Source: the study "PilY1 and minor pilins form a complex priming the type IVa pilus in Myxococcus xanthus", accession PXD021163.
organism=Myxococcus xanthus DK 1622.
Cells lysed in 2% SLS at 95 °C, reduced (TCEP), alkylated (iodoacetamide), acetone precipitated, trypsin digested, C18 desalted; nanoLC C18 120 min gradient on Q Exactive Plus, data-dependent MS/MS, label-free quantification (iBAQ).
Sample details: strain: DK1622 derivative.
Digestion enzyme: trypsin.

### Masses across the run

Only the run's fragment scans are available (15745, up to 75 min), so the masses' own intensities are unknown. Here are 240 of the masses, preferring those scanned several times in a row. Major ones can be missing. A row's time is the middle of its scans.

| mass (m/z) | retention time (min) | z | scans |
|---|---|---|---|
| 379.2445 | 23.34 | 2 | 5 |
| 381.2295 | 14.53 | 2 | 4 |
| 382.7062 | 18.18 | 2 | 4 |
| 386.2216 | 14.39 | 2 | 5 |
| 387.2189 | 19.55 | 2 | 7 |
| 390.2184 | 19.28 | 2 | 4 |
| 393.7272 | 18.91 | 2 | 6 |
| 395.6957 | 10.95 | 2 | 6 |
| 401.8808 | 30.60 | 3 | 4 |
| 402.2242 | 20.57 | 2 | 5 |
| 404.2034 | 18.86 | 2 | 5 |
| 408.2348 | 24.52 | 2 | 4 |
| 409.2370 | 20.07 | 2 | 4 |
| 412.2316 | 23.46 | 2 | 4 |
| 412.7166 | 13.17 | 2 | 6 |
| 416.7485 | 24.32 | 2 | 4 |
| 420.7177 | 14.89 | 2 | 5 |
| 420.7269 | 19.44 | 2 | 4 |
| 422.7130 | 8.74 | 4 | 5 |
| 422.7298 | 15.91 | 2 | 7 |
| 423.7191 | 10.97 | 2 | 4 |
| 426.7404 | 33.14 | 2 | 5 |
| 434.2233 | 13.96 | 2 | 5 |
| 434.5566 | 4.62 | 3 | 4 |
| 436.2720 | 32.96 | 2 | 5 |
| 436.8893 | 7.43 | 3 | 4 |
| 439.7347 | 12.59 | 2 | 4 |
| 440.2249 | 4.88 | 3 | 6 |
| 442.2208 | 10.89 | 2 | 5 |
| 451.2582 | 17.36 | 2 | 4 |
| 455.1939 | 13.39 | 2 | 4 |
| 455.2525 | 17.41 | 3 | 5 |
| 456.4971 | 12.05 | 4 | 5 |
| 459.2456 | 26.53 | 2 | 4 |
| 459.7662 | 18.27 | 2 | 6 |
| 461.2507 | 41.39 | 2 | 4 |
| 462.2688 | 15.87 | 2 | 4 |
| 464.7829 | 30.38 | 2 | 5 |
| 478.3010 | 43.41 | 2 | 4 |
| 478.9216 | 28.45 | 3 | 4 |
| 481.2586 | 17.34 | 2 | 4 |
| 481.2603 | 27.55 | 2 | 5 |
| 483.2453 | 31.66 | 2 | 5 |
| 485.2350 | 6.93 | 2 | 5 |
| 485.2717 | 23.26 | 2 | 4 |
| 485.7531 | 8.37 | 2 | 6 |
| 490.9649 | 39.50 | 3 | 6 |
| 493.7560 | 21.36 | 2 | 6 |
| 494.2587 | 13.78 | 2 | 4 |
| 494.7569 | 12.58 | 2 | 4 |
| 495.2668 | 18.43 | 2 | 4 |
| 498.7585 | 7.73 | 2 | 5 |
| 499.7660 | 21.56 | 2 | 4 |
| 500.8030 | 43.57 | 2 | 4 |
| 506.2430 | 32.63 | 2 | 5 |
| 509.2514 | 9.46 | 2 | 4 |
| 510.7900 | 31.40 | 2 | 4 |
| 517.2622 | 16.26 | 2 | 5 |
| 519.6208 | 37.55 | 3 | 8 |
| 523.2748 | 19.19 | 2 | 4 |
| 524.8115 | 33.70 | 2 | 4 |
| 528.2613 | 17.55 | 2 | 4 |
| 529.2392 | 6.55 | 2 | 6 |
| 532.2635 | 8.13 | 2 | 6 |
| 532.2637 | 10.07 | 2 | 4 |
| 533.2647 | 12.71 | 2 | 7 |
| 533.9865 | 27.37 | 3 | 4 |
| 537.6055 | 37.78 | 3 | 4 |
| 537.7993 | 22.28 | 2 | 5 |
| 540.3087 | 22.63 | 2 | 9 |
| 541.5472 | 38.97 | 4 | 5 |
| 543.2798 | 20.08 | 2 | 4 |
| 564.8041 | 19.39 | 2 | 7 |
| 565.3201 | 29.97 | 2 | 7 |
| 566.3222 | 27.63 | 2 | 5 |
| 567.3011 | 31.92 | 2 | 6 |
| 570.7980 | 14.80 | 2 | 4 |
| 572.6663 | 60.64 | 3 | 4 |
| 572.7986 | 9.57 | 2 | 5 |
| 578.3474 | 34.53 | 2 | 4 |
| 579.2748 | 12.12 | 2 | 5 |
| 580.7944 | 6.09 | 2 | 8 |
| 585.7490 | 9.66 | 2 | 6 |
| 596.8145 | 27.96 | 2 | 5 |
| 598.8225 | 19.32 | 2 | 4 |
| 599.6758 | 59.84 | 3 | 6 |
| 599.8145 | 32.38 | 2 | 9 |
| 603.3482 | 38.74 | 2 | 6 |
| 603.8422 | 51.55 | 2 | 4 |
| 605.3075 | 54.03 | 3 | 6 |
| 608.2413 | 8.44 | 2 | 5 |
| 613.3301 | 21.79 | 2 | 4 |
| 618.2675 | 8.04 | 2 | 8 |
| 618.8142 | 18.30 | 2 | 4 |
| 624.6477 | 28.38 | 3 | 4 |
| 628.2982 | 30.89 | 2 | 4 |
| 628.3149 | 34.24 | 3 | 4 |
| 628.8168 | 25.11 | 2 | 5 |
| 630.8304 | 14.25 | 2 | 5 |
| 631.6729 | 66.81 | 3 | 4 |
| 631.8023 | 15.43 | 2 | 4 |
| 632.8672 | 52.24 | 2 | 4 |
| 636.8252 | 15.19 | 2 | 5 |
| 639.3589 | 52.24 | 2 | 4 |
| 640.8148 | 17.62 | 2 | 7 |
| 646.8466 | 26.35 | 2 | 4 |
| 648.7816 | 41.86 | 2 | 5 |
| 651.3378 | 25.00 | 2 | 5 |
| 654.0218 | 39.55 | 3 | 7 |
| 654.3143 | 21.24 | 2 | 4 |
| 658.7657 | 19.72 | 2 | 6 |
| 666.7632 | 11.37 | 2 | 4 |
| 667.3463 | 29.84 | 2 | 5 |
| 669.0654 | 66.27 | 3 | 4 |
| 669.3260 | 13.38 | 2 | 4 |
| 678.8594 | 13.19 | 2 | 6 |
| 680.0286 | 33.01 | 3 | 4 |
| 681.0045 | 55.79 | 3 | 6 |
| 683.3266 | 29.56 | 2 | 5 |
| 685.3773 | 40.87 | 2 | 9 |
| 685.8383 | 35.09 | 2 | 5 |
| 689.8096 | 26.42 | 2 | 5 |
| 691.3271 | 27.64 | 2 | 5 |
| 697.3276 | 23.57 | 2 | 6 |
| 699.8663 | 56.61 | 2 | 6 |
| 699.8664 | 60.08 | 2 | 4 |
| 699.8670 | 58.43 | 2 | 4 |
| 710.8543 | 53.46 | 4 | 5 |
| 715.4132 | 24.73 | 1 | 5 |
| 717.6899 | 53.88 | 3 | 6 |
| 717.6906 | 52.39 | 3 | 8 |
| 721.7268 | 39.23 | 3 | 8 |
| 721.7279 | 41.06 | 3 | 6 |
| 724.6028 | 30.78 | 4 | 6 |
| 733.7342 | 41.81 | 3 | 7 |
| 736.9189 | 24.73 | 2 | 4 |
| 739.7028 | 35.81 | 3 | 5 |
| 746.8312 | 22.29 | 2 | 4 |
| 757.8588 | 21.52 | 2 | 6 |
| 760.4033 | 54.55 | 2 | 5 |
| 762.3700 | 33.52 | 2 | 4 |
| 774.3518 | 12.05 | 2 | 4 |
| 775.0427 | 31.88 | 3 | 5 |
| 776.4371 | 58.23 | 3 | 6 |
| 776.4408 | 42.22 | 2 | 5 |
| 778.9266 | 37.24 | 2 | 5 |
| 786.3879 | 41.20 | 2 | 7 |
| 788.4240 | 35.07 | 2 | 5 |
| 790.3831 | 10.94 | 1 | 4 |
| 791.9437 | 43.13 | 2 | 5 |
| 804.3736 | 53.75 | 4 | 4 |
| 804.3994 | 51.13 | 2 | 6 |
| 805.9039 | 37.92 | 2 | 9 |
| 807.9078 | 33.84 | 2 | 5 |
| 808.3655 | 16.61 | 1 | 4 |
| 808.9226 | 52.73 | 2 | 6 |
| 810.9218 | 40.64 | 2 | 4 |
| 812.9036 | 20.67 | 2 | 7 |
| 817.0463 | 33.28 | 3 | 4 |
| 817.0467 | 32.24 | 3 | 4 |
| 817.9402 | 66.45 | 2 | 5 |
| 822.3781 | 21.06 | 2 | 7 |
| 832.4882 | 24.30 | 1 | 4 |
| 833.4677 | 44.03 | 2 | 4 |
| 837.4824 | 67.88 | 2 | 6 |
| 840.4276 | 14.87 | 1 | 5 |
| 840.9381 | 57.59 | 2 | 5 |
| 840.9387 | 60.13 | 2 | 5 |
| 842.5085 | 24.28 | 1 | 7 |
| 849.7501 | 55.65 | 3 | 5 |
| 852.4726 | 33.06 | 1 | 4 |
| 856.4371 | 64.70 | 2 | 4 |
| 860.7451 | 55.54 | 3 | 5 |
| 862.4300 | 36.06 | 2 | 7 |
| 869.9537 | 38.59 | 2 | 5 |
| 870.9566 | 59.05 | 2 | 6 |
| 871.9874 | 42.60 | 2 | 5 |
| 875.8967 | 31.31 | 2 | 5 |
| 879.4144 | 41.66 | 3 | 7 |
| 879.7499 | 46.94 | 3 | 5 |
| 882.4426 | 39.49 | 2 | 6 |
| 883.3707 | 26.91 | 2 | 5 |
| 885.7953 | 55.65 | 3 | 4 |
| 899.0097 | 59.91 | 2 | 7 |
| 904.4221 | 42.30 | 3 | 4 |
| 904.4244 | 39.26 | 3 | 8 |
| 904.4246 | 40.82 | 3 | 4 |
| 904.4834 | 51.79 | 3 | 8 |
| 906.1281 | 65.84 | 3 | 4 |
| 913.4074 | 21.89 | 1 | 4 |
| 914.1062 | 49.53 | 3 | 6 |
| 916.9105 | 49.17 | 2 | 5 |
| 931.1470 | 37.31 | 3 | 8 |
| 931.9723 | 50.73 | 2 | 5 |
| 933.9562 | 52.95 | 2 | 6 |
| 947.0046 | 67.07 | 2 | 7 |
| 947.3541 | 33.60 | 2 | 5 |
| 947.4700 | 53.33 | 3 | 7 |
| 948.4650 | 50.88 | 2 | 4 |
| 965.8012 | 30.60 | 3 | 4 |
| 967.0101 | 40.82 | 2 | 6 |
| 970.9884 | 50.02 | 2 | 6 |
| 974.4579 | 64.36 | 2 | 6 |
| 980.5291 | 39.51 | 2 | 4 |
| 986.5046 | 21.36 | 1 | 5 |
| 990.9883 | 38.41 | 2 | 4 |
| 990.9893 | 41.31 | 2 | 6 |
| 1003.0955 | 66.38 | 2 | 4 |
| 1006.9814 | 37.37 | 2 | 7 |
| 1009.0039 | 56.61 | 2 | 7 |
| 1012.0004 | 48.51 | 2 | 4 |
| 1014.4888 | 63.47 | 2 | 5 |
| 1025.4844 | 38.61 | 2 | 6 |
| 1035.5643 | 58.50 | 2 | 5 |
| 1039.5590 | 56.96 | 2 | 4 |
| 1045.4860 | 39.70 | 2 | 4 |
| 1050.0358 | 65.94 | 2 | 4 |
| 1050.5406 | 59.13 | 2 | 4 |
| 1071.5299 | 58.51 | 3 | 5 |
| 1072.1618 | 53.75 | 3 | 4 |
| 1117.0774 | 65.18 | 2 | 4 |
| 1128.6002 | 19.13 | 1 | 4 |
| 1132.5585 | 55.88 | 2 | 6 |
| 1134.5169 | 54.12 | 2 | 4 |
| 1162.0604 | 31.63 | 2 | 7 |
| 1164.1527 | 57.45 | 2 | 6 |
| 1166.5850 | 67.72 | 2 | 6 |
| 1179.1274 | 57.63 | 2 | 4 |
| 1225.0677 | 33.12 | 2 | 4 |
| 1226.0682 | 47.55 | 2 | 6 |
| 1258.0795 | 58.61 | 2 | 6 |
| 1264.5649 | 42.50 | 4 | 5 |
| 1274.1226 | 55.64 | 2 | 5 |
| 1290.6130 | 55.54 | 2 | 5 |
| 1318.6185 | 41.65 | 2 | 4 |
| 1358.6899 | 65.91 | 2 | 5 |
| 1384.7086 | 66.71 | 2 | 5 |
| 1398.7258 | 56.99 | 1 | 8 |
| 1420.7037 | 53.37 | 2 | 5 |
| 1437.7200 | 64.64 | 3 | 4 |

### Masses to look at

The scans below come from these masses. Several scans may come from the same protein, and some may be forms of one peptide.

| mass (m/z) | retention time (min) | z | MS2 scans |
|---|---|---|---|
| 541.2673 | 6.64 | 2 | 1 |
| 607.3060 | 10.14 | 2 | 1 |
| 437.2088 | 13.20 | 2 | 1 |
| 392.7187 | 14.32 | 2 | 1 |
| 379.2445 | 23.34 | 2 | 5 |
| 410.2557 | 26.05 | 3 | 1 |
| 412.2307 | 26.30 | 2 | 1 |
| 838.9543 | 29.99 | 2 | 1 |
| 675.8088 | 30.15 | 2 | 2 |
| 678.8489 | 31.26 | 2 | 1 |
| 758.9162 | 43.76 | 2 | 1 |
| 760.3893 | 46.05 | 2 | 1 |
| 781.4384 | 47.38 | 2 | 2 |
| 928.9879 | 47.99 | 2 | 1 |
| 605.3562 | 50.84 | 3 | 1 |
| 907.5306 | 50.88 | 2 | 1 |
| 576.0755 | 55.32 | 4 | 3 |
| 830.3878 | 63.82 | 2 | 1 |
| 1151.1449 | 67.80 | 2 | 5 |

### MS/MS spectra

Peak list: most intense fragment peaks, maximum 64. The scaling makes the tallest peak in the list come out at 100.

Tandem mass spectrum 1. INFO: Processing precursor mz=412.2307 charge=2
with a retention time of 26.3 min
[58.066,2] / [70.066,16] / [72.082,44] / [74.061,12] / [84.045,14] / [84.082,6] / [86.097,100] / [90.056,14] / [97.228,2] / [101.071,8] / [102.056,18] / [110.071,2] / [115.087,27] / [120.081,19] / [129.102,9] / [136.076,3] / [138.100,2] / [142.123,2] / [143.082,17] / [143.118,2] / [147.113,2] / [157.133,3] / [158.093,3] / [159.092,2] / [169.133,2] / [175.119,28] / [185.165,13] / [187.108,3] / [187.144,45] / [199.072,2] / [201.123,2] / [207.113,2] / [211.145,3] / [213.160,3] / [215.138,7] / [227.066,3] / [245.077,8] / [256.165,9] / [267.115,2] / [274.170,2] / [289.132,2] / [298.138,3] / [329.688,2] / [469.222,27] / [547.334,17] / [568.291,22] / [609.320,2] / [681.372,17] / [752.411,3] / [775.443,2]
Peptide matches: {"AALVYMR": 0.90}
Protein: Hydrolase, alpha/beta fold family (MXAN_6828, Q1CXC8)
Matched peaks:
* 175.119 = y1+
* 469.222 = y3+
* 568.291 = y4+
* 681.372 = y5+
* 752.411 = y6+
* 143.082 = b2+
* 256.165 = b3+
* 158.093 = y1-NH3+
* 289.132 = y2-NH3+
* 115.087 = a2+
* 185.165 = int. LV-CO
* 213.160 = int. LV
* 72.082 = V immonium
* 86.097 = L/I immonium
* 136.076 = Y immonium

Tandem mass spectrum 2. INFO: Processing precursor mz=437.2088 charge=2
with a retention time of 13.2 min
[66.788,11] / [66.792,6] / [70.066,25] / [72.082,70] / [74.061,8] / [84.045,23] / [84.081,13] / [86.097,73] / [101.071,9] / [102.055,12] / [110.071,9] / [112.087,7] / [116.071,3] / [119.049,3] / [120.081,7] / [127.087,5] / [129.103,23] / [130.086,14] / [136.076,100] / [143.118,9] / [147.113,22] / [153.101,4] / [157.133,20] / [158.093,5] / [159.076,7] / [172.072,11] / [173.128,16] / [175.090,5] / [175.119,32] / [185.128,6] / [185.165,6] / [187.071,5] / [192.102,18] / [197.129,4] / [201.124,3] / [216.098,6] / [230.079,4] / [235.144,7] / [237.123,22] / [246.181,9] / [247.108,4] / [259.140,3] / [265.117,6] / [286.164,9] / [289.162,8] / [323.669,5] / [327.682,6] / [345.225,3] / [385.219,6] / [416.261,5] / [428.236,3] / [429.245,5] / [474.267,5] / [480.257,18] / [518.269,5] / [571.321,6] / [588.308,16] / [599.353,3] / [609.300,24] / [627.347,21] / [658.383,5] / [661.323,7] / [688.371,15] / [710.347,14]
Peptide matches: {"YTEGFTR": 0.99}
Protein: Guanidinium exporter (MXAN_3665, Q1D671)
Matched peaks:
* 175.119 = y1+
* 480.257 = y4+
* 609.300 = y5+
* 710.347 = y6+
* 265.117 = b2+
* 158.093 = y1-NH3+
* 259.140 = y2-NH3+
* 247.108 = b2-H2O+
* 237.123 = a2+
* 74.061 = T immonium
* 84.045 = E-H2O immonium
* 102.055 = E immonium
* 112.087 = R-NH3 immonium
* 120.081 = F immonium
* 136.076 = Y immonium

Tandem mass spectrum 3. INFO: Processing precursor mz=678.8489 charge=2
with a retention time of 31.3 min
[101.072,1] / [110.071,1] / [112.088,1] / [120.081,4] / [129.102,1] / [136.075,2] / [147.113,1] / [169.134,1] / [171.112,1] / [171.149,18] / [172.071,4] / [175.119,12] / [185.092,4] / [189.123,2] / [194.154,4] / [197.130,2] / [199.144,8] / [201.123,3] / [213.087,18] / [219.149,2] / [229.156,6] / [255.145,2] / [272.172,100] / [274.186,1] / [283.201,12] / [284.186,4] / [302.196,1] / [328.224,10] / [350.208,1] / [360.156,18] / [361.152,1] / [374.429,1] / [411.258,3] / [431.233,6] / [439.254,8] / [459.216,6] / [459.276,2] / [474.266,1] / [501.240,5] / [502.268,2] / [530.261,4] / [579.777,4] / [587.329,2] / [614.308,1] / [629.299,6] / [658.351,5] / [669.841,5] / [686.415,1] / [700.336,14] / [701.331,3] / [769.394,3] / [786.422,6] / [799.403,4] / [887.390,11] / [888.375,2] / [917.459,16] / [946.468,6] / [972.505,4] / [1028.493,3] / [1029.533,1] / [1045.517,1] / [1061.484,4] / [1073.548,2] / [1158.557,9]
Peptide matches: {"VVPDFVAQGGDPR": 0.99}
Protein: Peptidyl-prolyl cis-trans isomerase (MXAN_4676, Q1D3D1)
Matched peaks:
* 175.119 = y1+
* 272.172 = y2+
* 501.240 = y5+
* 629.299 = y6+
* 700.336 = y7+
* 799.403 = y8+
* 946.468 = y9+
* 1158.557 = y11+
* 579.777 = y11++
* 199.144 = b2+
* 255.145 = y2-NH3+
* 171.149 = a2+
* 669.841 = p-H2O++
* 169.134 = int. VP-CO
* 171.112 = int. VA
* 185.092 = int. PD-CO
* 197.130 = int. VP
* 213.087 = int. PD
* 360.156 = int. PDF
* 530.261 = int. PDFVA
* 101.072 = Q immonium
* 112.088 = R-NH3 immonium
* 120.081 = F immonium

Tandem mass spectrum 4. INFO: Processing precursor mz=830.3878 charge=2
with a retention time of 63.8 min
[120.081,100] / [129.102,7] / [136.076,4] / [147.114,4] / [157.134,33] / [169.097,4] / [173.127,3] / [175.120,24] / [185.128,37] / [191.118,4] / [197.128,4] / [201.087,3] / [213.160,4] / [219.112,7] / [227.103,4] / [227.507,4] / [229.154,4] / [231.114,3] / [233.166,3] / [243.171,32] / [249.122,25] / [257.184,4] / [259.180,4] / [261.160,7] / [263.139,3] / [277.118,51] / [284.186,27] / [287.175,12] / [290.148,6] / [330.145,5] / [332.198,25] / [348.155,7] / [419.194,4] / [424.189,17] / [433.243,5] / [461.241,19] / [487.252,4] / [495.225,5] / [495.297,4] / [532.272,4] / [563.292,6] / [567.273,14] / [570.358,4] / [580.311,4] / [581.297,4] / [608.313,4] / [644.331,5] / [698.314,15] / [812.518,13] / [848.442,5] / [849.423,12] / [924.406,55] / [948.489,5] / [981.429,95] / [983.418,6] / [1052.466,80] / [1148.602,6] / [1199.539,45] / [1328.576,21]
Peptide matches: {"ALFEFAGPEMGFGMR": 0.99}
Protein: Peptidase, M20E (Gly-X carboxypeptidase) subfamily (MXAN_2289, Q1DA13)
Matched peaks:
* 175.120 = y1+
* 567.273 = y5+
* 698.314 = y6+
* 924.406 = y8+
* 981.429 = y9+
* 1052.466 = y10+
* 1199.539 = y11+
* 1328.576 = y12+
* 185.128 = b2+
* 332.198 = b3+
* 461.241 = b4+
* 608.313 = b5+
* 157.134 = a2+
* 433.243 = a4+
* 580.311 = a5+
* 191.118 = int. FA-CO
* 219.112 = int. FA
* 227.103 = int. PE
* 233.166 = int. LF-CO
* 249.122 = int. FE-CO
* 261.160 = int. LF
* 277.118 = int. FE
* 330.145 = int. EFA-H2O
* 348.155 = int. EFA
* 424.189 = int. FEF
* 495.225 = int. FEFA
* 120.081 = F immonium

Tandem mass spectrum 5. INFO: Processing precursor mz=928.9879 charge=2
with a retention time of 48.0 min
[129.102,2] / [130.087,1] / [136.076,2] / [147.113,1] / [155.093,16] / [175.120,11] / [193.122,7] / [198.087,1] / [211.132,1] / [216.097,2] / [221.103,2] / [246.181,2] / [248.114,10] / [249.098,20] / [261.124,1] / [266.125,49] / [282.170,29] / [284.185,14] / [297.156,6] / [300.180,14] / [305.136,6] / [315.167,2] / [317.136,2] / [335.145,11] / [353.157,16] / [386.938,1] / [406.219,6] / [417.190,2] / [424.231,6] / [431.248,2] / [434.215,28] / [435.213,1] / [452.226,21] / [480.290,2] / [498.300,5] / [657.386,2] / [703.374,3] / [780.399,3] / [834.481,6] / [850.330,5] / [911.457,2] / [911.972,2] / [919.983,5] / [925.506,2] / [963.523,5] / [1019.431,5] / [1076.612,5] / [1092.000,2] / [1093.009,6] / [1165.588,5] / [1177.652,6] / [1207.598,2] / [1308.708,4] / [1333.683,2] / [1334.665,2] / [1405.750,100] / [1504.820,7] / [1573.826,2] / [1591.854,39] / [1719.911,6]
Peptide matches: {"HQSVPMTLEAQYLLAR": 0.99}
Protein: Long-chain-fatty-acid--CoA ligase (MXAN_3518, Q1D6L1)
Matched peaks:
* 175.120 = y1+
* 834.481 = y7+
* 963.523 = y8+
* 1076.612 = y9+
* 1177.652 = y10+
* 1308.708 = y11+
* 1405.750 = y12+
* 703.374 = y12++
* 1504.820 = y13+
* 1591.854 = y14+
* 1719.911 = y15+
* 266.125 = b2+
* 353.157 = b3+
* 452.226 = b4+
* 248.114 = b2-H2O+
* 249.098 = b2-NH3+
* 335.145 = b3-H2O+
* 434.215 = b4-H2O+
* 424.231 = a4+
* 919.983 = p-H2O++
* 198.087 = int. QS-H2O
* 216.097 = int. QS
* 297.156 = int. QSV-H2O
* 315.167 = int. QSV
* 136.076 = Y immonium

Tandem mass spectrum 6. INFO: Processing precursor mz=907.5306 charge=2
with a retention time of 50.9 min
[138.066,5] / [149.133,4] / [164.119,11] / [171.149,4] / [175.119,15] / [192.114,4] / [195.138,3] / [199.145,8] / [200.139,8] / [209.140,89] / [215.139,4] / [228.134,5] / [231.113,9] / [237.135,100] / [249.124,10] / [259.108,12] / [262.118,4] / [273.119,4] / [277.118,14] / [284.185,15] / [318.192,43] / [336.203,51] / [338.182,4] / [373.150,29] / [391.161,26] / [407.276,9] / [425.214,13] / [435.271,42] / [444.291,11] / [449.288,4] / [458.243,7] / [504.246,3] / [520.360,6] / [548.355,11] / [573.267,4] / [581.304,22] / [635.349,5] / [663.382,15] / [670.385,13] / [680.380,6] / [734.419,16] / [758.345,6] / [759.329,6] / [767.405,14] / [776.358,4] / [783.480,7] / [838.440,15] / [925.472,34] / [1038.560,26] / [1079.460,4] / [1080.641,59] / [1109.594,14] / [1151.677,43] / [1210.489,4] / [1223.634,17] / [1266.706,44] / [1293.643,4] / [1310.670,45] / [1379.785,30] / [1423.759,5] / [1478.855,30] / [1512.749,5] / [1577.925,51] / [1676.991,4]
Peptide matches: {"HVVVIDAPTVLPEGVLR": 0.99}
Protein: Long-chain-fatty-acid--CoA ligase (MXAN_3518, Q1D6L1)
Matched peaks:
* 175.119 = y1+
* 444.291 = y4+
* 670.385 = y6+
* 1080.641 = y10+
* 1151.677 = y11+
* 1266.706 = y12+
* 1379.785 = y13+
* 1478.855 = y14+
* 1577.925 = y15+
* 1676.991 = y16+
* 237.135 = b2+
* 336.203 = b3+
* 435.271 = b4+
* 548.355 = b5+
* 663.382 = b6+
* 734.419 = b7+
* 318.192 = b3-H2O+
* 209.140 = a2+
* 407.276 = a4+
* 520.360 = a5+
* 171.149 = int. VV-CO
* 199.145 = int. VV
Likely also present: EFNISNALSASVGVSYR [z=2] - b2+ 277.118, y2+ 338.182, b3+ 391.161, y3+ 425.214, b4+ 504.246, y5+ 581.304, y7+ 767.405, b7+ 776.358, y8+ 838.440, y9+ 925.472, y10+ 1038.560, y11+ 1109.594, y12+ 1223.634, y13+ 1310.670, y14+ 1423.759

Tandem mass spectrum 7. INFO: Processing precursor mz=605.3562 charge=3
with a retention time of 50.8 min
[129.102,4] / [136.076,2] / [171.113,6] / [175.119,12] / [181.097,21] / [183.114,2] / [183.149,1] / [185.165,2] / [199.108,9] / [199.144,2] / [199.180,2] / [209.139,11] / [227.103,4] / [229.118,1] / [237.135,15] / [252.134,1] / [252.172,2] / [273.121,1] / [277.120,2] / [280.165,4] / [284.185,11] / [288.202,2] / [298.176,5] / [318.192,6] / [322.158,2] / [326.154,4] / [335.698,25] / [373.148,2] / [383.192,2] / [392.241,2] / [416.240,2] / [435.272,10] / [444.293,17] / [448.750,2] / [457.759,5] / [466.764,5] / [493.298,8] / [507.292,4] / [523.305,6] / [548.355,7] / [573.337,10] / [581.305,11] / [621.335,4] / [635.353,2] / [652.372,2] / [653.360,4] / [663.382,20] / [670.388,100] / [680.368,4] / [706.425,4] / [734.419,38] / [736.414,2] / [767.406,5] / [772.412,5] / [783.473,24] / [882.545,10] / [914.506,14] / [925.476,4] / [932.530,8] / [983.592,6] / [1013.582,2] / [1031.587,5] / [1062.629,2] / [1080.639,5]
Same neutral mass as scan 6, in a different charge state and at about the same time. Shared peaks include scan 6's b4+, b5+, b6+, b7+, y1+, y4+, y6+ and y10+.
Peptide matches: {"HVVVIDAPTVLPEGVLR": 0.99}
Protein: Long-chain-fatty-acid--CoA ligase (MXAN_3518, Q1D6L1)
Matched peaks:
* 175.119 = y1+
* 288.202 = y2+
* 444.293 = y4+
* 573.337 = y5+
* 670.388 = y6+
* 335.698 = y6++
* 783.473 = y7+
* 392.241 = y7++
* 882.545 = y8+
* 983.592 = y9+
* 1080.639 = y10+
* 237.135 = b2+
* 435.272 = b4+
* 548.355 = b5+
* 663.382 = b6+
* 734.419 = b7+
* 416.240 = b8++
* 466.764 = b9++
* 1031.587 = b10+
* 652.372 = y6-H2O+
* 653.360 = y6-NH3+
* 1062.629 = y10-H2O+
* 318.192 = b3-H2O+
* 914.506 = b9-H2O+
* 457.759 = b9-H2O++
* 1013.582 = b10-H2O+
* 507.292 = b10-H2O++
* 209.139 = a2+
* 706.425 = a7+
* 171.113 = int. PT-CO
* 181.097 = int. PT-H2O
* 199.108 = int. PT
* 199.144 = int. VV
* 227.103 = int. PE
* 229.118 = int. ID
* 280.165 = int. PTV-H2O
* 298.176 = int. PTV
* 383.192 = int. PEGV

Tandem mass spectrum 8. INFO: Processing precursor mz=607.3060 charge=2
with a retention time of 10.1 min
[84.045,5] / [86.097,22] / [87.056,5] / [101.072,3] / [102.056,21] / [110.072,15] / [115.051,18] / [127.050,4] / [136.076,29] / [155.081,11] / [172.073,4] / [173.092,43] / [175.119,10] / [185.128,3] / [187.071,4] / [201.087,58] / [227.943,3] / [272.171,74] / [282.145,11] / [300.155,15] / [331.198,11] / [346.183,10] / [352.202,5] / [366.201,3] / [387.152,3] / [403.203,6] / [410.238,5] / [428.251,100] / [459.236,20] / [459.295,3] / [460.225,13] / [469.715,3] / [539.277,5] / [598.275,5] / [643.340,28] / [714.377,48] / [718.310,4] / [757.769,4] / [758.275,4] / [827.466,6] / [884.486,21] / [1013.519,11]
Peptide matches: {"AEEGLASQPPSK": 0.99}
Protein: Long-chain-fatty-acid--CoA ligase (MXAN_3518, Q1D6L1)
Matched peaks:
* 331.198 = y3+
* 428.251 = y4+
* 643.340 = y6+
* 714.377 = y7+
* 827.466 = y8+
* 884.486 = y9+
* 1013.519 = y10+
* 201.087 = b2+
* 387.152 = b4+
* 410.238 = y4-H2O+
* 539.277 = y5-NH3+
* 173.092 = a2+
* 185.128 = int. LA
* 187.071 = int. EG
* 282.145 = int. PPS
* 300.155 = int. EGL
* 84.045 = E-H2O immonium
* 86.097 = L/I immonium
* 101.072 = Q immonium
* 102.056 = E immonium

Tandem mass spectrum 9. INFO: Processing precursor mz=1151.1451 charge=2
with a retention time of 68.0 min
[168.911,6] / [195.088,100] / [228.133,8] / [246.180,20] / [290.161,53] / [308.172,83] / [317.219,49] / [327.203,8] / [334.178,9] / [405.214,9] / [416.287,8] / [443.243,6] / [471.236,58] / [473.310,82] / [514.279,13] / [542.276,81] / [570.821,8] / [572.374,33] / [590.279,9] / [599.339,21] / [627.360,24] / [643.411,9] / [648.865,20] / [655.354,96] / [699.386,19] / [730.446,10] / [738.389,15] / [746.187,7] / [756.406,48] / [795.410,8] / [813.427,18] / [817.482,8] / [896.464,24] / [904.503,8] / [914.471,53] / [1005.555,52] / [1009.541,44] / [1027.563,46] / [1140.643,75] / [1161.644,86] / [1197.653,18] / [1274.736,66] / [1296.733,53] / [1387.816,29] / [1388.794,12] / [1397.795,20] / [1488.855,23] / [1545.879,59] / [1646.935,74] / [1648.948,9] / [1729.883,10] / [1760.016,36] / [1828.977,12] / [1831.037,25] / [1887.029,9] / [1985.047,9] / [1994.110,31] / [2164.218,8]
Peptide matches: {"HGIYALTGTIIGVTSSSAVGVAVK": 0.99}
Protein: Lipoprotein (MXAN_6720, Q1CXN6)
Matched peaks:
* 246.180 = y2+
* 317.219 = y3+
* 416.287 = y4+
* 473.310 = y5+
* 572.374 = y6+
* 643.411 = y7+
* 730.446 = y8+
* 817.482 = y9+
* 904.503 = y10+
* 1005.555 = y11+
* 1161.644 = y13+
* 1274.736 = y14+
* 1387.816 = y15+
* 1488.855 = y16+
* 1545.879 = y17+
* 1646.935 = y18+
* 1760.016 = y19+
* 1831.037 = y20+
* 1994.110 = y21+
* 2164.218 = y23+
* 195.088 = b2+
* 308.172 = b3+
* 471.236 = b4+
* 542.276 = b5+
* 655.354 = b6+
* 756.406 = b7+
* 813.427 = b8+
* 914.471 = b9+
* 1027.563 = b10+
* 1140.643 = b11+
* 1197.653 = b12+
* 599.339 = b12++
* 1296.733 = b13+
* 648.865 = b13++
* 1397.795 = b14+
* 699.386 = b14++
* 1729.883 = b18+
* 1828.977 = b19+
* 1985.047 = b21+
* 290.161 = b3-H2O+
* 738.389 = b7-H2O+
* 795.410 = b8-H2O+
* 896.464 = b9-H2O+
* 1009.541 = b10-H2O+
* 443.243 = a4+
* 514.279 = a5+
* 627.360 = a6+
* 228.133 = int. AVG
* 327.203 = int. AVGV
* 334.178 = int. GIY
* 405.214 = int. GIYA

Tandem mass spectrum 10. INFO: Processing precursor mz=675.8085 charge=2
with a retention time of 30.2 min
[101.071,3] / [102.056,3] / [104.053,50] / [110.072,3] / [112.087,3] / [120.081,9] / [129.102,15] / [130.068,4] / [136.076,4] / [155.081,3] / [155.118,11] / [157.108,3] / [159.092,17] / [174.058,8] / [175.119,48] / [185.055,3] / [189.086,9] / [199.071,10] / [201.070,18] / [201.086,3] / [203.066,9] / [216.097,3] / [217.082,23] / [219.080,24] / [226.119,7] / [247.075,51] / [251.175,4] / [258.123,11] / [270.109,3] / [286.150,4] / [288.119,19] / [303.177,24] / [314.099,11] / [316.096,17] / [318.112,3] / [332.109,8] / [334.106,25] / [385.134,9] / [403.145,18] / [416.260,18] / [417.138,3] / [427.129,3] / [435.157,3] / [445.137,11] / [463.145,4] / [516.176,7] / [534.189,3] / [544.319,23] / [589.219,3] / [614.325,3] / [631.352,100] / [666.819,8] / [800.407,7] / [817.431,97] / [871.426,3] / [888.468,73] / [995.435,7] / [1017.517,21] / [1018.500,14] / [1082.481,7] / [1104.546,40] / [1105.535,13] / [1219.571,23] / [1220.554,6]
Peptide matches: {"MDSEAWSQLQR": 0.99}
Protein: Peptidase, M20E (Gly-X carboxypeptidase) subfamily (MXAN_2289, Q1DA13)
Matched peaks:
* 175.119 = y1+
* 303.177 = y2+
* 416.260 = y3+
* 544.319 = y4+
* 631.352 = y5+
* 817.431 = y6+
* 888.468 = y7+
* 1017.517 = y8+
* 1104.546 = y9+
* 1219.571 = y10+
* 247.075 = b2+
* 334.106 = b3+
* 463.145 = b4+
* 534.189 = b5+
* 157.108 = y1-H2O+
* 286.150 = y2-NH3+
* 614.325 = y5-NH3+
* 800.407 = y6-NH3+
* 316.096 = b3-H2O+
* 445.137 = b4-H2O+
* 516.176 = b5-H2O+
* 219.080 = a2+
* 435.157 = a4+
* 185.055 = int. DS-H2O
* 189.086 = int. SE-CO
* 199.071 = int. SE-H2O
* 201.086 = int. EA
* 203.066 = int. DS
* 216.097 = int. SQ
* 217.082 = int. SE
* 258.123 = int. AW
* 270.109 = int. SEA-H2O
* 288.119 = int. SEA
* 314.099 = int. DSE-H2O
* 332.109 = int. DSE
* 403.145 = int. DSEA
* 101.071 = Q immonium
* 102.056 = E immonium
* 104.053 = M immonium
* 112.087 = R-NH3 immonium
* 159.092 = W immonium

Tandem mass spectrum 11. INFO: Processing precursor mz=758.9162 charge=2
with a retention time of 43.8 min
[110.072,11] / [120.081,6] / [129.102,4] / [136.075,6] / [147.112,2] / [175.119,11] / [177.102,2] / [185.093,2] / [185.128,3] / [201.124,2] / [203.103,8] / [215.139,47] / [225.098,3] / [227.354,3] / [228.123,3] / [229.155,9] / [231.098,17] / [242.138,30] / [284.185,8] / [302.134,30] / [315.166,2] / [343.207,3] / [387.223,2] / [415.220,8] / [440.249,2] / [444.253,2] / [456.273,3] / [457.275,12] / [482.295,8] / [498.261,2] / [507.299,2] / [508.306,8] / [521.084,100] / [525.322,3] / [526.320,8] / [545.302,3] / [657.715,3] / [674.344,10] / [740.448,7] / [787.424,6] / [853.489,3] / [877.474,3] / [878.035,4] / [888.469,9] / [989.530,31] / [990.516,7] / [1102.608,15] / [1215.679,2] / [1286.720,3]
Peptide matches: {"TEALLTTLETTPAR": 0.99}
Protein: Hydrolase, alpha/beta fold family (MXAN_6828, Q1CXC8)
Matched peaks:
* 175.119 = y1+
* 343.207 = y3+
* 444.253 = y4+
* 545.302 = y5+
* 674.344 = y6+
* 787.424 = y7+
* 888.469 = y8+
* 989.530 = y9+
* 1102.608 = y10+
* 1215.679 = y11+
* 1286.720 = y12+
* 231.098 = b2+
* 302.134 = b3+
* 415.220 = b4+
* 203.103 = a2+
* 387.223 = a4+

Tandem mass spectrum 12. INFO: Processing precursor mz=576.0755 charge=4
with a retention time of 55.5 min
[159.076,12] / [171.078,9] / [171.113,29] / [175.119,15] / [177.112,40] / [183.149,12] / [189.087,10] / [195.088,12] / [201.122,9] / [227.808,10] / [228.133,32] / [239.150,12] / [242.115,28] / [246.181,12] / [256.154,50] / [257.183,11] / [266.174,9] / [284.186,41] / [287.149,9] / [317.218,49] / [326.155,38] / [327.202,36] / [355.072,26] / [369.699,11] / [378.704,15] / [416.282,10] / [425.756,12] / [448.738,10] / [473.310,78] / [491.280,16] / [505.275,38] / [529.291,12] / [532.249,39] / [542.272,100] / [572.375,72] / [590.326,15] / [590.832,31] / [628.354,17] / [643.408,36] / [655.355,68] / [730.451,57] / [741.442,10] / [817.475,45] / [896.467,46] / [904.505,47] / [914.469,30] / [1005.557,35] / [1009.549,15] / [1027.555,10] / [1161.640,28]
The same neutral mass as scan 9, at another charge, but 12 min earlier. The peaks in common include that scan's y5+, y6+, y7+, y8+, y9+, y10+, y11+ and y13+.
Peptide matches: {"HGIYALTGTIIGVTSSSAVGVAVK": 0.99}
Protein: Lipoprotein (MXAN_6720, Q1CXN6)
Matched peaks:
* 246.181 = y2+
* 317.218 = y3+
* 416.282 = y4+
* 473.310 = y5+
* 572.375 = y6+
* 643.408 = y7+
* 730.451 = y8+
* 817.475 = y9+
* 904.505 = y10+
* 1005.557 = y11+
* 1161.640 = y13+
* 195.088 = b2+
* 542.272 = b5+
* 655.355 = b6+
* 378.704 = b7++
* 914.469 = b9+
* 1027.555 = b10+
* 369.699 = b7-H2O++
* 896.467 = b9-H2O+
* 448.738 = b9-H2O++
* 1009.549 = b10-H2O+
* 505.275 = b10-H2O++
* 590.326 = b12-H2O++
* 159.076 = int. TG
* 171.078 = int. TS-H2O
* 171.113 = int. GI
* 189.087 = int. TS
* 201.122 = int. VT
* 228.133 = int. AVG
* 327.202 = int. AVGV

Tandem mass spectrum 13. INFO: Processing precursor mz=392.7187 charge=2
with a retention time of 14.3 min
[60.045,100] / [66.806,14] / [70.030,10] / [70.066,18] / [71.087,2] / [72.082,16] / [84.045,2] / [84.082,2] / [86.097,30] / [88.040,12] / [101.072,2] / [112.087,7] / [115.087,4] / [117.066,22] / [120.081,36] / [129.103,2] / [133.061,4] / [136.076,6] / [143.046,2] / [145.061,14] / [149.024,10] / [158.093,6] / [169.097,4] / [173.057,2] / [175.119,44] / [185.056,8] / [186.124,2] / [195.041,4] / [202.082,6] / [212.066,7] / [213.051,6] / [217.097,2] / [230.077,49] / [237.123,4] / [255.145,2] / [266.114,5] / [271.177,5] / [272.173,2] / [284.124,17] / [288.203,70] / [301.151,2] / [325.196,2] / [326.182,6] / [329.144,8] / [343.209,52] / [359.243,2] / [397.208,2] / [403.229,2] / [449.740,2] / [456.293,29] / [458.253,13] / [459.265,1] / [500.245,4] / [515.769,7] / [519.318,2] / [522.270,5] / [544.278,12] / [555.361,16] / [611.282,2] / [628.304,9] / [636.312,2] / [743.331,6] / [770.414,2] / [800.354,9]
Peptide matches: {"DNVLPAR": 0.95}
Protein: Peptidase, M20E (Gly-X carboxypeptidase) subfamily (MXAN_2289, Q1DA13)
Matched peaks:
* 175.119 = y1+
* 343.209 = y3+
* 456.293 = y4+
* 555.361 = y5+
* 230.077 = b2+
* 329.144 = b3+
* 158.093 = y1-NH3+
* 325.196 = y3-H2O+
* 326.182 = y3-NH3+
* 212.066 = b2-H2O+
* 213.051 = b2-NH3+
* 88.040 = a1+
* 202.082 = a2+
* 301.151 = a3+
* 169.097 = int. PA
* 70.066 = P immonium
* 72.082 = V immonium
* 86.097 = L/I immonium
* 112.087 = R-NH3 immonium

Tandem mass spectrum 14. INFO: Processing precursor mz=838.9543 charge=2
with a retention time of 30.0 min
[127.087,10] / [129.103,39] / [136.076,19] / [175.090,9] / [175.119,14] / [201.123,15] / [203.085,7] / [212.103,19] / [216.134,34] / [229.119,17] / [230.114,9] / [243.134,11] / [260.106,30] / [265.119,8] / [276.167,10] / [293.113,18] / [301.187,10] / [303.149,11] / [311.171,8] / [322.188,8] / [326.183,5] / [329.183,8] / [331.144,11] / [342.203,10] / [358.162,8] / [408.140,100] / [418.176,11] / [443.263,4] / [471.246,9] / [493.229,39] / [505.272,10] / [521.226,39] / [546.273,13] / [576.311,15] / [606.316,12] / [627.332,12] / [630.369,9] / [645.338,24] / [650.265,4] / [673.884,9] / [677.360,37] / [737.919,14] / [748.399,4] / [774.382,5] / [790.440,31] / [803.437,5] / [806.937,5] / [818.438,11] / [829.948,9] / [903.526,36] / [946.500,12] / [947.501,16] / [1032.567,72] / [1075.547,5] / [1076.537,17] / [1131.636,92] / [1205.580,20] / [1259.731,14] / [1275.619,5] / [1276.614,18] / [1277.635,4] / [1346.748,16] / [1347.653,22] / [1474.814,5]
Peptide matches: {"AMGASKVELLTAGTTAR": 0.99}
Protein: Lipoprotein (MXAN_6720, Q1CXN6)
Matched peaks:
* 175.119 = y1+
* 505.272 = y5+
* 576.311 = y6+
* 677.360 = y7+
* 790.440 = y8+
* 903.526 = y9+
* 1032.567 = y10+
* 1131.636 = y11+
* 1259.731 = y12+
* 630.369 = y12++
* 673.884 = y13++
* 1474.814 = y15+
* 737.919 = y15++
* 803.437 = y16++
* 203.085 = b2+
* 260.106 = b3+
* 331.144 = b4+
* 418.176 = b5+
* 546.273 = b6+
* 645.338 = b7+
* 774.382 = b8+
* 443.263 = y9-H2O++
* 627.332 = b7-H2O+
* 175.090 = a2+
* 303.149 = a4+
* 829.948 = p-H2O++
* 201.123 = int. VE-CO
* 216.134 = int. SK
* 229.119 = int. VE
* 243.134 = int. EL
* 342.203 = int. VEL
Likely also present: ASAVAAEEGAAATLGETR [z=2] - b3+ 230.114, y2+ 276.167, b4+ 329.183, y8+ 818.438, y10+ 946.500, y13+ 1275.619

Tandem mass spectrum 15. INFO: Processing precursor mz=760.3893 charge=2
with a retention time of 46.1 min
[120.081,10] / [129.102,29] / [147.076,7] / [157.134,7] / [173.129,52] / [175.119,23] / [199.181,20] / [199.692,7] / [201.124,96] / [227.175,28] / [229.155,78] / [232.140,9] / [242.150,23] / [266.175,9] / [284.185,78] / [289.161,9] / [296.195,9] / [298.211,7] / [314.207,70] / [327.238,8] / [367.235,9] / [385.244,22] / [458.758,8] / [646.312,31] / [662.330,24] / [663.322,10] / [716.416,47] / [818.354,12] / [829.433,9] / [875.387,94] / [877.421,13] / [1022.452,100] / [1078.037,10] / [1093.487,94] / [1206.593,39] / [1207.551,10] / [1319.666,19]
Peptide matches: {"TVLLAFGGDEEVGGR": 0.99}
Protein: Peptidase, M20E (Gly-X carboxypeptidase) subfamily (MXAN_2289, Q1DA13)
Matched peaks:
* 175.119 = y1+
* 232.140 = y2+
* 289.161 = y3+
* 646.312 = y6+
* 818.354 = y8+
* 875.387 = y9+
* 1022.452 = y10+
* 1093.487 = y11+
* 1206.593 = y12+
* 1319.666 = y13+
* 201.124 = b2+
* 314.207 = b3+
* 296.195 = b3-H2O+
* 173.129 = a2+
* 199.181 = int. LL-CO
* 227.175 = int. LL
* 298.211 = int. LLA
* 120.081 = F immonium

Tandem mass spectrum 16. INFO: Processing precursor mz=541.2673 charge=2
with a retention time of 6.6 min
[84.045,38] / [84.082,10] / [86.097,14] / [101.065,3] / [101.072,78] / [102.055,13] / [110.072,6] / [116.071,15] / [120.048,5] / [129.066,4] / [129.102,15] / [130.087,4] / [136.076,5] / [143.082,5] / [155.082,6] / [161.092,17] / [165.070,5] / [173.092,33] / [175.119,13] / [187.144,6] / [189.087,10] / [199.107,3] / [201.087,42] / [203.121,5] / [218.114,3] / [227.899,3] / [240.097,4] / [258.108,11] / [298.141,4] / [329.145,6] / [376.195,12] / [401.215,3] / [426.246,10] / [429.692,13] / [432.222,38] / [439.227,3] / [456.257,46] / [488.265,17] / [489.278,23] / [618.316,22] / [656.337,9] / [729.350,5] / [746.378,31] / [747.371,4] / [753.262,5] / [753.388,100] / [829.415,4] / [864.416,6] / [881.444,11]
Peptide matches: {"AEQPAEPSPR": 0.99}
Protein: Tetratricopeptide repeat protein (MXAN_4018, Q1D575)
Matched peaks:
* 175.119 = y1+
* 456.257 = y4+
* 656.337 = y6+
* 753.388 = y7+
* 881.444 = y8+
* 201.087 = b2+
* 329.145 = b3+
* 439.227 = y4-NH3+
* 864.416 = y8-NH3+
* 432.222 = y8-H2O++
* 173.092 = a2+
* 240.097 = int. EQ-H2O
* 258.108 = int. EQ
* 298.141 = int. PAE
* 84.045 = E-H2O immonium
* 101.072 = Q immonium
* 102.055 = E immonium
Likely also present: STM[+15.9949]QELNSR [z=2] - b2+ 189.087, y3+ 376.195, y4+ 489.278, y5+ 618.316, y6+ 746.378

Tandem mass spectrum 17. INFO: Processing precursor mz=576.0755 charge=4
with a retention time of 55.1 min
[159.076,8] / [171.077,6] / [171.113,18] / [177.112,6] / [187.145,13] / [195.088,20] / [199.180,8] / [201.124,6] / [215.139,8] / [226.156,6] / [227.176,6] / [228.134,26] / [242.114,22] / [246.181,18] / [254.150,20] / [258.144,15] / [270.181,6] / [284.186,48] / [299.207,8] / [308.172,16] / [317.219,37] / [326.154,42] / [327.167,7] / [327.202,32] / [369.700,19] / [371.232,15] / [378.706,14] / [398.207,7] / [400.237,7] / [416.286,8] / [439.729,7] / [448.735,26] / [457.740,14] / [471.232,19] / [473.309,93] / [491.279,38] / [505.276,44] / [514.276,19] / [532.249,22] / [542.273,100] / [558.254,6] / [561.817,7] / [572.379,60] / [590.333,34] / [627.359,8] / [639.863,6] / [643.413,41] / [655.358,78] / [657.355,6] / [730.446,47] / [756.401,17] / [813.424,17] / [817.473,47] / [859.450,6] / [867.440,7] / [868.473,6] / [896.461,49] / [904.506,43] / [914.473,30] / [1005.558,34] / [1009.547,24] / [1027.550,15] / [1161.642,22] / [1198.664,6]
The same precursor as scan 12 and at about the same time. The peaks in common include that scan's y5+, y6+, y7+, y8+, y9+, y10+, y11+ and y13+.
Peptide matches: {"HGIYALTGTIIGVTSSSAVGVAVK": 0.99}
Protein: Lipoprotein (MXAN_6720, Q1CXN6)
Matched peaks:
* 246.181 = y2+
* 317.219 = y3+
* 416.286 = y4+
* 473.309 = y5+
* 572.379 = y6+
* 643.413 = y7+
* 730.446 = y8+
* 817.473 = y9+
* 904.506 = y10+
* 1005.558 = y11+
* 1161.642 = y13+
* 195.088 = b2+
* 308.172 = b3+
* 471.232 = b4+
* 542.273 = b5+
* 655.358 = b6+
* 756.401 = b7+
* 378.706 = b7++
* 813.424 = b8+
* 914.473 = b9+
* 457.740 = b9++
* 1027.550 = b10+
* 514.276 = b10++
* 299.207 = y3-H2O+
* 400.237 = y9-H2O++
* 369.700 = b7-H2O++
* 398.207 = b8-H2O++
* 896.461 = b9-H2O+
* 448.735 = b9-H2O++
* 1009.547 = b10-H2O+
* 505.276 = b10-H2O++
* 561.817 = b11-H2O++
* 590.333 = b12-H2O++
* 639.863 = b13-H2O++
* 627.359 = a6+
* 159.076 = int. TG
* 171.113 = int. GI
* 187.145 = int. LT-CO
* 199.180 = int. II-CO
* 201.124 = int. VT
* 215.139 = int. LT
* 227.176 = int. II
* 228.134 = int. AVG
* 258.144 = int. GVT
* 270.181 = int. IGV
* 327.202 = int. AVGV
* 371.232 = int. IGVT

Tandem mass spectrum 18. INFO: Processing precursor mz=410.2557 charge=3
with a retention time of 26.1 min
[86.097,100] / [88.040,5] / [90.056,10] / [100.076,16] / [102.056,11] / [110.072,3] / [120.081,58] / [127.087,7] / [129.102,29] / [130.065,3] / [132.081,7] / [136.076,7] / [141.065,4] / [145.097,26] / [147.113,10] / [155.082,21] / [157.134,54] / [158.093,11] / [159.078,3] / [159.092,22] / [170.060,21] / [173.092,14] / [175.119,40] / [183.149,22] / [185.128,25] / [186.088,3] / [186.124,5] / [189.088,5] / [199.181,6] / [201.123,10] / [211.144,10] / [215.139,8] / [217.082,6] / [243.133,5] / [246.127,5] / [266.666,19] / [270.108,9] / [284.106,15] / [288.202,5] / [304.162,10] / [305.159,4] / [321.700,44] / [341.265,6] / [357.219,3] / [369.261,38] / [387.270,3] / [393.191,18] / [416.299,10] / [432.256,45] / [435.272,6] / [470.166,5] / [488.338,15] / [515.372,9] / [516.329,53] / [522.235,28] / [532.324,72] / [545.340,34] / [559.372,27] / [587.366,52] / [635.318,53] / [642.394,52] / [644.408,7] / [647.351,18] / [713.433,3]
Peptide matches: {"RLVFAPLKER": 0.99}
Protein: Long-chain-fatty-acid--CoA ligase (MXAN_3518, Q1D6L1)
Matched peaks:
* 175.119 = y1+
* 304.162 = y2+
* 432.256 = y3+
* 545.340 = y4+
* 642.394 = y5+
* 321.700 = y5++
* 713.433 = y6+
* 357.219 = y6++
* 369.261 = b3+
* 516.329 = b4+
* 587.366 = b5+
* 158.093 = y1-NH3+
* 127.087 = b2-NH3++
* 341.265 = a3+
* 488.338 = a4+
* 559.372 = a5+
* 183.149 = int. PL-CO
* 211.144 = int. PL
* 86.097 = L/I immonium
* 102.056 = E immonium
* 120.081 = F immonium

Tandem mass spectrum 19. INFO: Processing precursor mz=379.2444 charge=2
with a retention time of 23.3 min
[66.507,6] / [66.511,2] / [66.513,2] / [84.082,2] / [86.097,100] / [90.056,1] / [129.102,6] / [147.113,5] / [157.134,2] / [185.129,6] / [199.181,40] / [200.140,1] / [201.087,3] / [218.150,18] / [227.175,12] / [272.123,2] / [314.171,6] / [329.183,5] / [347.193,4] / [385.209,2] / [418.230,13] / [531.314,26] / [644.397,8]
Peptide matches: {"LLIAEAK": 0.99}
Protein: Lipoprotein (MXAN_6720, Q1CXN6)
Matched peaks:
* 147.113 = y1+
* 218.150 = y2+
* 347.193 = y3+
* 418.230 = y4+
* 531.314 = y5+
* 644.397 = y6+
* 227.175 = b2+
* 129.102 = y1-H2O+
* 200.140 = y2-H2O+
* 329.183 = y3-H2O+
* 199.181 = a2+
* 157.134 = int. IA-CO
* 185.129 = int. IA
* 201.087 = int. AE
* 272.123 = int. AEA
* 314.171 = int. IAE
* 385.209 = int. IAEA
* 84.082 = K-NH3 immonium
* 86.097 = L/I immonium

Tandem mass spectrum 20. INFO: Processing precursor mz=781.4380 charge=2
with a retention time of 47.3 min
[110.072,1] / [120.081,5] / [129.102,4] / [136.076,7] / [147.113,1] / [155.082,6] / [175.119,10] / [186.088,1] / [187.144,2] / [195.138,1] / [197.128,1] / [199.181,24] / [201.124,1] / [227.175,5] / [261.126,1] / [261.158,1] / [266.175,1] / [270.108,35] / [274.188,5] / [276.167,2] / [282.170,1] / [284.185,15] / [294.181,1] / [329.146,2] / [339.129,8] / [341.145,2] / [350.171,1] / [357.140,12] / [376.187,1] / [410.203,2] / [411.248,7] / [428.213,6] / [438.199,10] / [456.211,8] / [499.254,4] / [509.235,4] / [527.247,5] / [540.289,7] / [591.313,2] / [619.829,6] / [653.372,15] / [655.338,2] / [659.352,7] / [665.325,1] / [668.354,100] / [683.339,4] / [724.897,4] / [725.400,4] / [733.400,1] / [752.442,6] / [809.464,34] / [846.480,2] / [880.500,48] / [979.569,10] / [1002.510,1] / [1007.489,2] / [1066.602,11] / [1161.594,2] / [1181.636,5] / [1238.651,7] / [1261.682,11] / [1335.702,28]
Peptide matches: {"ILPGDSVAGVLEHVR": 0.99}
Protein: Peptidase, M20E (Gly-X carboxypeptidase) subfamily (MXAN_2289, Q1DA13)
Matched peaks:
* 175.119 = y1+
* 274.188 = y2+
* 411.248 = y3+
* 540.289 = y4+
* 653.372 = y5+
* 752.442 = y6+
* 809.464 = y7+
* 880.500 = y8+
* 979.569 = y9+
* 1066.602 = y10+
* 1181.636 = y11+
* 591.313 = y11++
* 1238.651 = y12+
* 619.829 = y12++
* 1335.702 = y13+
* 668.354 = y13++
* 724.897 = y14++
* 227.175 = b2+
* 659.352 = y13-H2O++
* 199.181 = a2+
* 155.082 = int. PG
* 270.108 = int. PGD
* 357.140 = int. PGDS
* 456.211 = int. PGDSV
* 527.247 = int. PGDSVA
* 110.072 = H immonium
* 725.400 = y14++ iso1

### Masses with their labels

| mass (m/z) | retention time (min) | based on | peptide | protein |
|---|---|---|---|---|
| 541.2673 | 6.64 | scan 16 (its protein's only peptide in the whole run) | AEQPAEPSPR | Tetratricopeptide repeat protein (Q1D575) (rests on one peptide) |
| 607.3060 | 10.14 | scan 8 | AEEGLASQPPSK | Long-chain-fatty-acid--CoA ligase (Q1D6L1) |
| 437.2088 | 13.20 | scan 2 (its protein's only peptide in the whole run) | YTEGFTR | Guanidinium exporter (Q1D671) (rests on one peptide) |
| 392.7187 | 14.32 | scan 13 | DNVLPAR | Peptidase, M20E (Gly-X carboxypeptidase) subfamily (Q1DA13) |
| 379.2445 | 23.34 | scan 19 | LLIAEAK | Lipoprotein (Q1CXN6) |
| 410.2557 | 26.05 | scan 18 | RLVFAPLKER | Long-chain-fatty-acid--CoA ligase (Q1D6L1) |
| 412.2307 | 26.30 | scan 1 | AALVYMR | Hydrolase, alpha/beta fold family (Q1CXC8) |
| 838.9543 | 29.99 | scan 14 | AMGASKVELLTAGTTAR | Lipoprotein (Q1CXN6) |
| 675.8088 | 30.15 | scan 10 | MDSEAWSQLQR | Peptidase, M20E (Gly-X carboxypeptidase) subfamily (Q1DA13) |
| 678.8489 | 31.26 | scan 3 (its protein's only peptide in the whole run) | VVPDFVAQGGDPR | Peptidyl-prolyl cis-trans isomerase (Q1D3D1) (rests on one peptide) |
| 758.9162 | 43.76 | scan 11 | TEALLTTLETTPAR | Hydrolase, alpha/beta fold family (Q1CXC8) |
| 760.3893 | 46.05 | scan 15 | TVLLAFGGDEEVGGR | Peptidase, M20E (Gly-X carboxypeptidase) subfamily (Q1DA13) |
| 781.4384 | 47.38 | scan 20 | ILPGDSVAGVLEHVR | Peptidase, M20E (Gly-X carboxypeptidase) subfamily (Q1DA13) |
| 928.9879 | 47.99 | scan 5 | HQSVPMTLEAQYLLAR | Long-chain-fatty-acid--CoA ligase (Q1D6L1) |
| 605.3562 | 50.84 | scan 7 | HVVVIDAPTVLPEGVLR | Long-chain-fatty-acid--CoA ligase (Q1D6L1) |
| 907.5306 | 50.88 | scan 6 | HVVVIDAPTVLPEGVLR | Long-chain-fatty-acid--CoA ligase (Q1D6L1) |
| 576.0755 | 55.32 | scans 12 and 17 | HGIYALTGTIIGVTSSSAVGVAVK | Lipoprotein (Q1CXN6) |
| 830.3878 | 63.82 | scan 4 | ALFEFAGPEMGFGMR | Peptidase, M20E (Gly-X carboxypeptidase) subfamily (Q1DA13) |
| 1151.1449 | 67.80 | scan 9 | HGIYALTGTIIGVTSSSAVGVAVK | Lipoprotein (Q1CXN6) |

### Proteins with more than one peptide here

- Scans 1 and 11: 2 peptides of Hydrolase, alpha/beta fold family (MXAN_6828, Q1CXC8). These scans cover residues 214-220 and 277-290 of its 505 residues.
- Scans 4, 10, 13, 15 and 20: 5 peptides of Peptidase, M20E (Gly-X carboxypeptidase) subfamily (MXAN_2289, Q1DA13). These scans cover residues 181-195, 292-306, 348-354, 363-377 and 402-412 of its 488 residues.
- Scans 5, 6, 7, 8 and 18: 4 peptides of Long-chain-fatty-acid--CoA ligase (MXAN_3518, Q1D6L1). These scans cover residues 145-161, 294-305 and 326-351 of its 618 residues.
- Scans 9, 12, 14, 17 and 19: 3 peptides of Lipoprotein (MXAN_6720, Q1CXN6). These scans cover residues 68-115 of its 115 residues.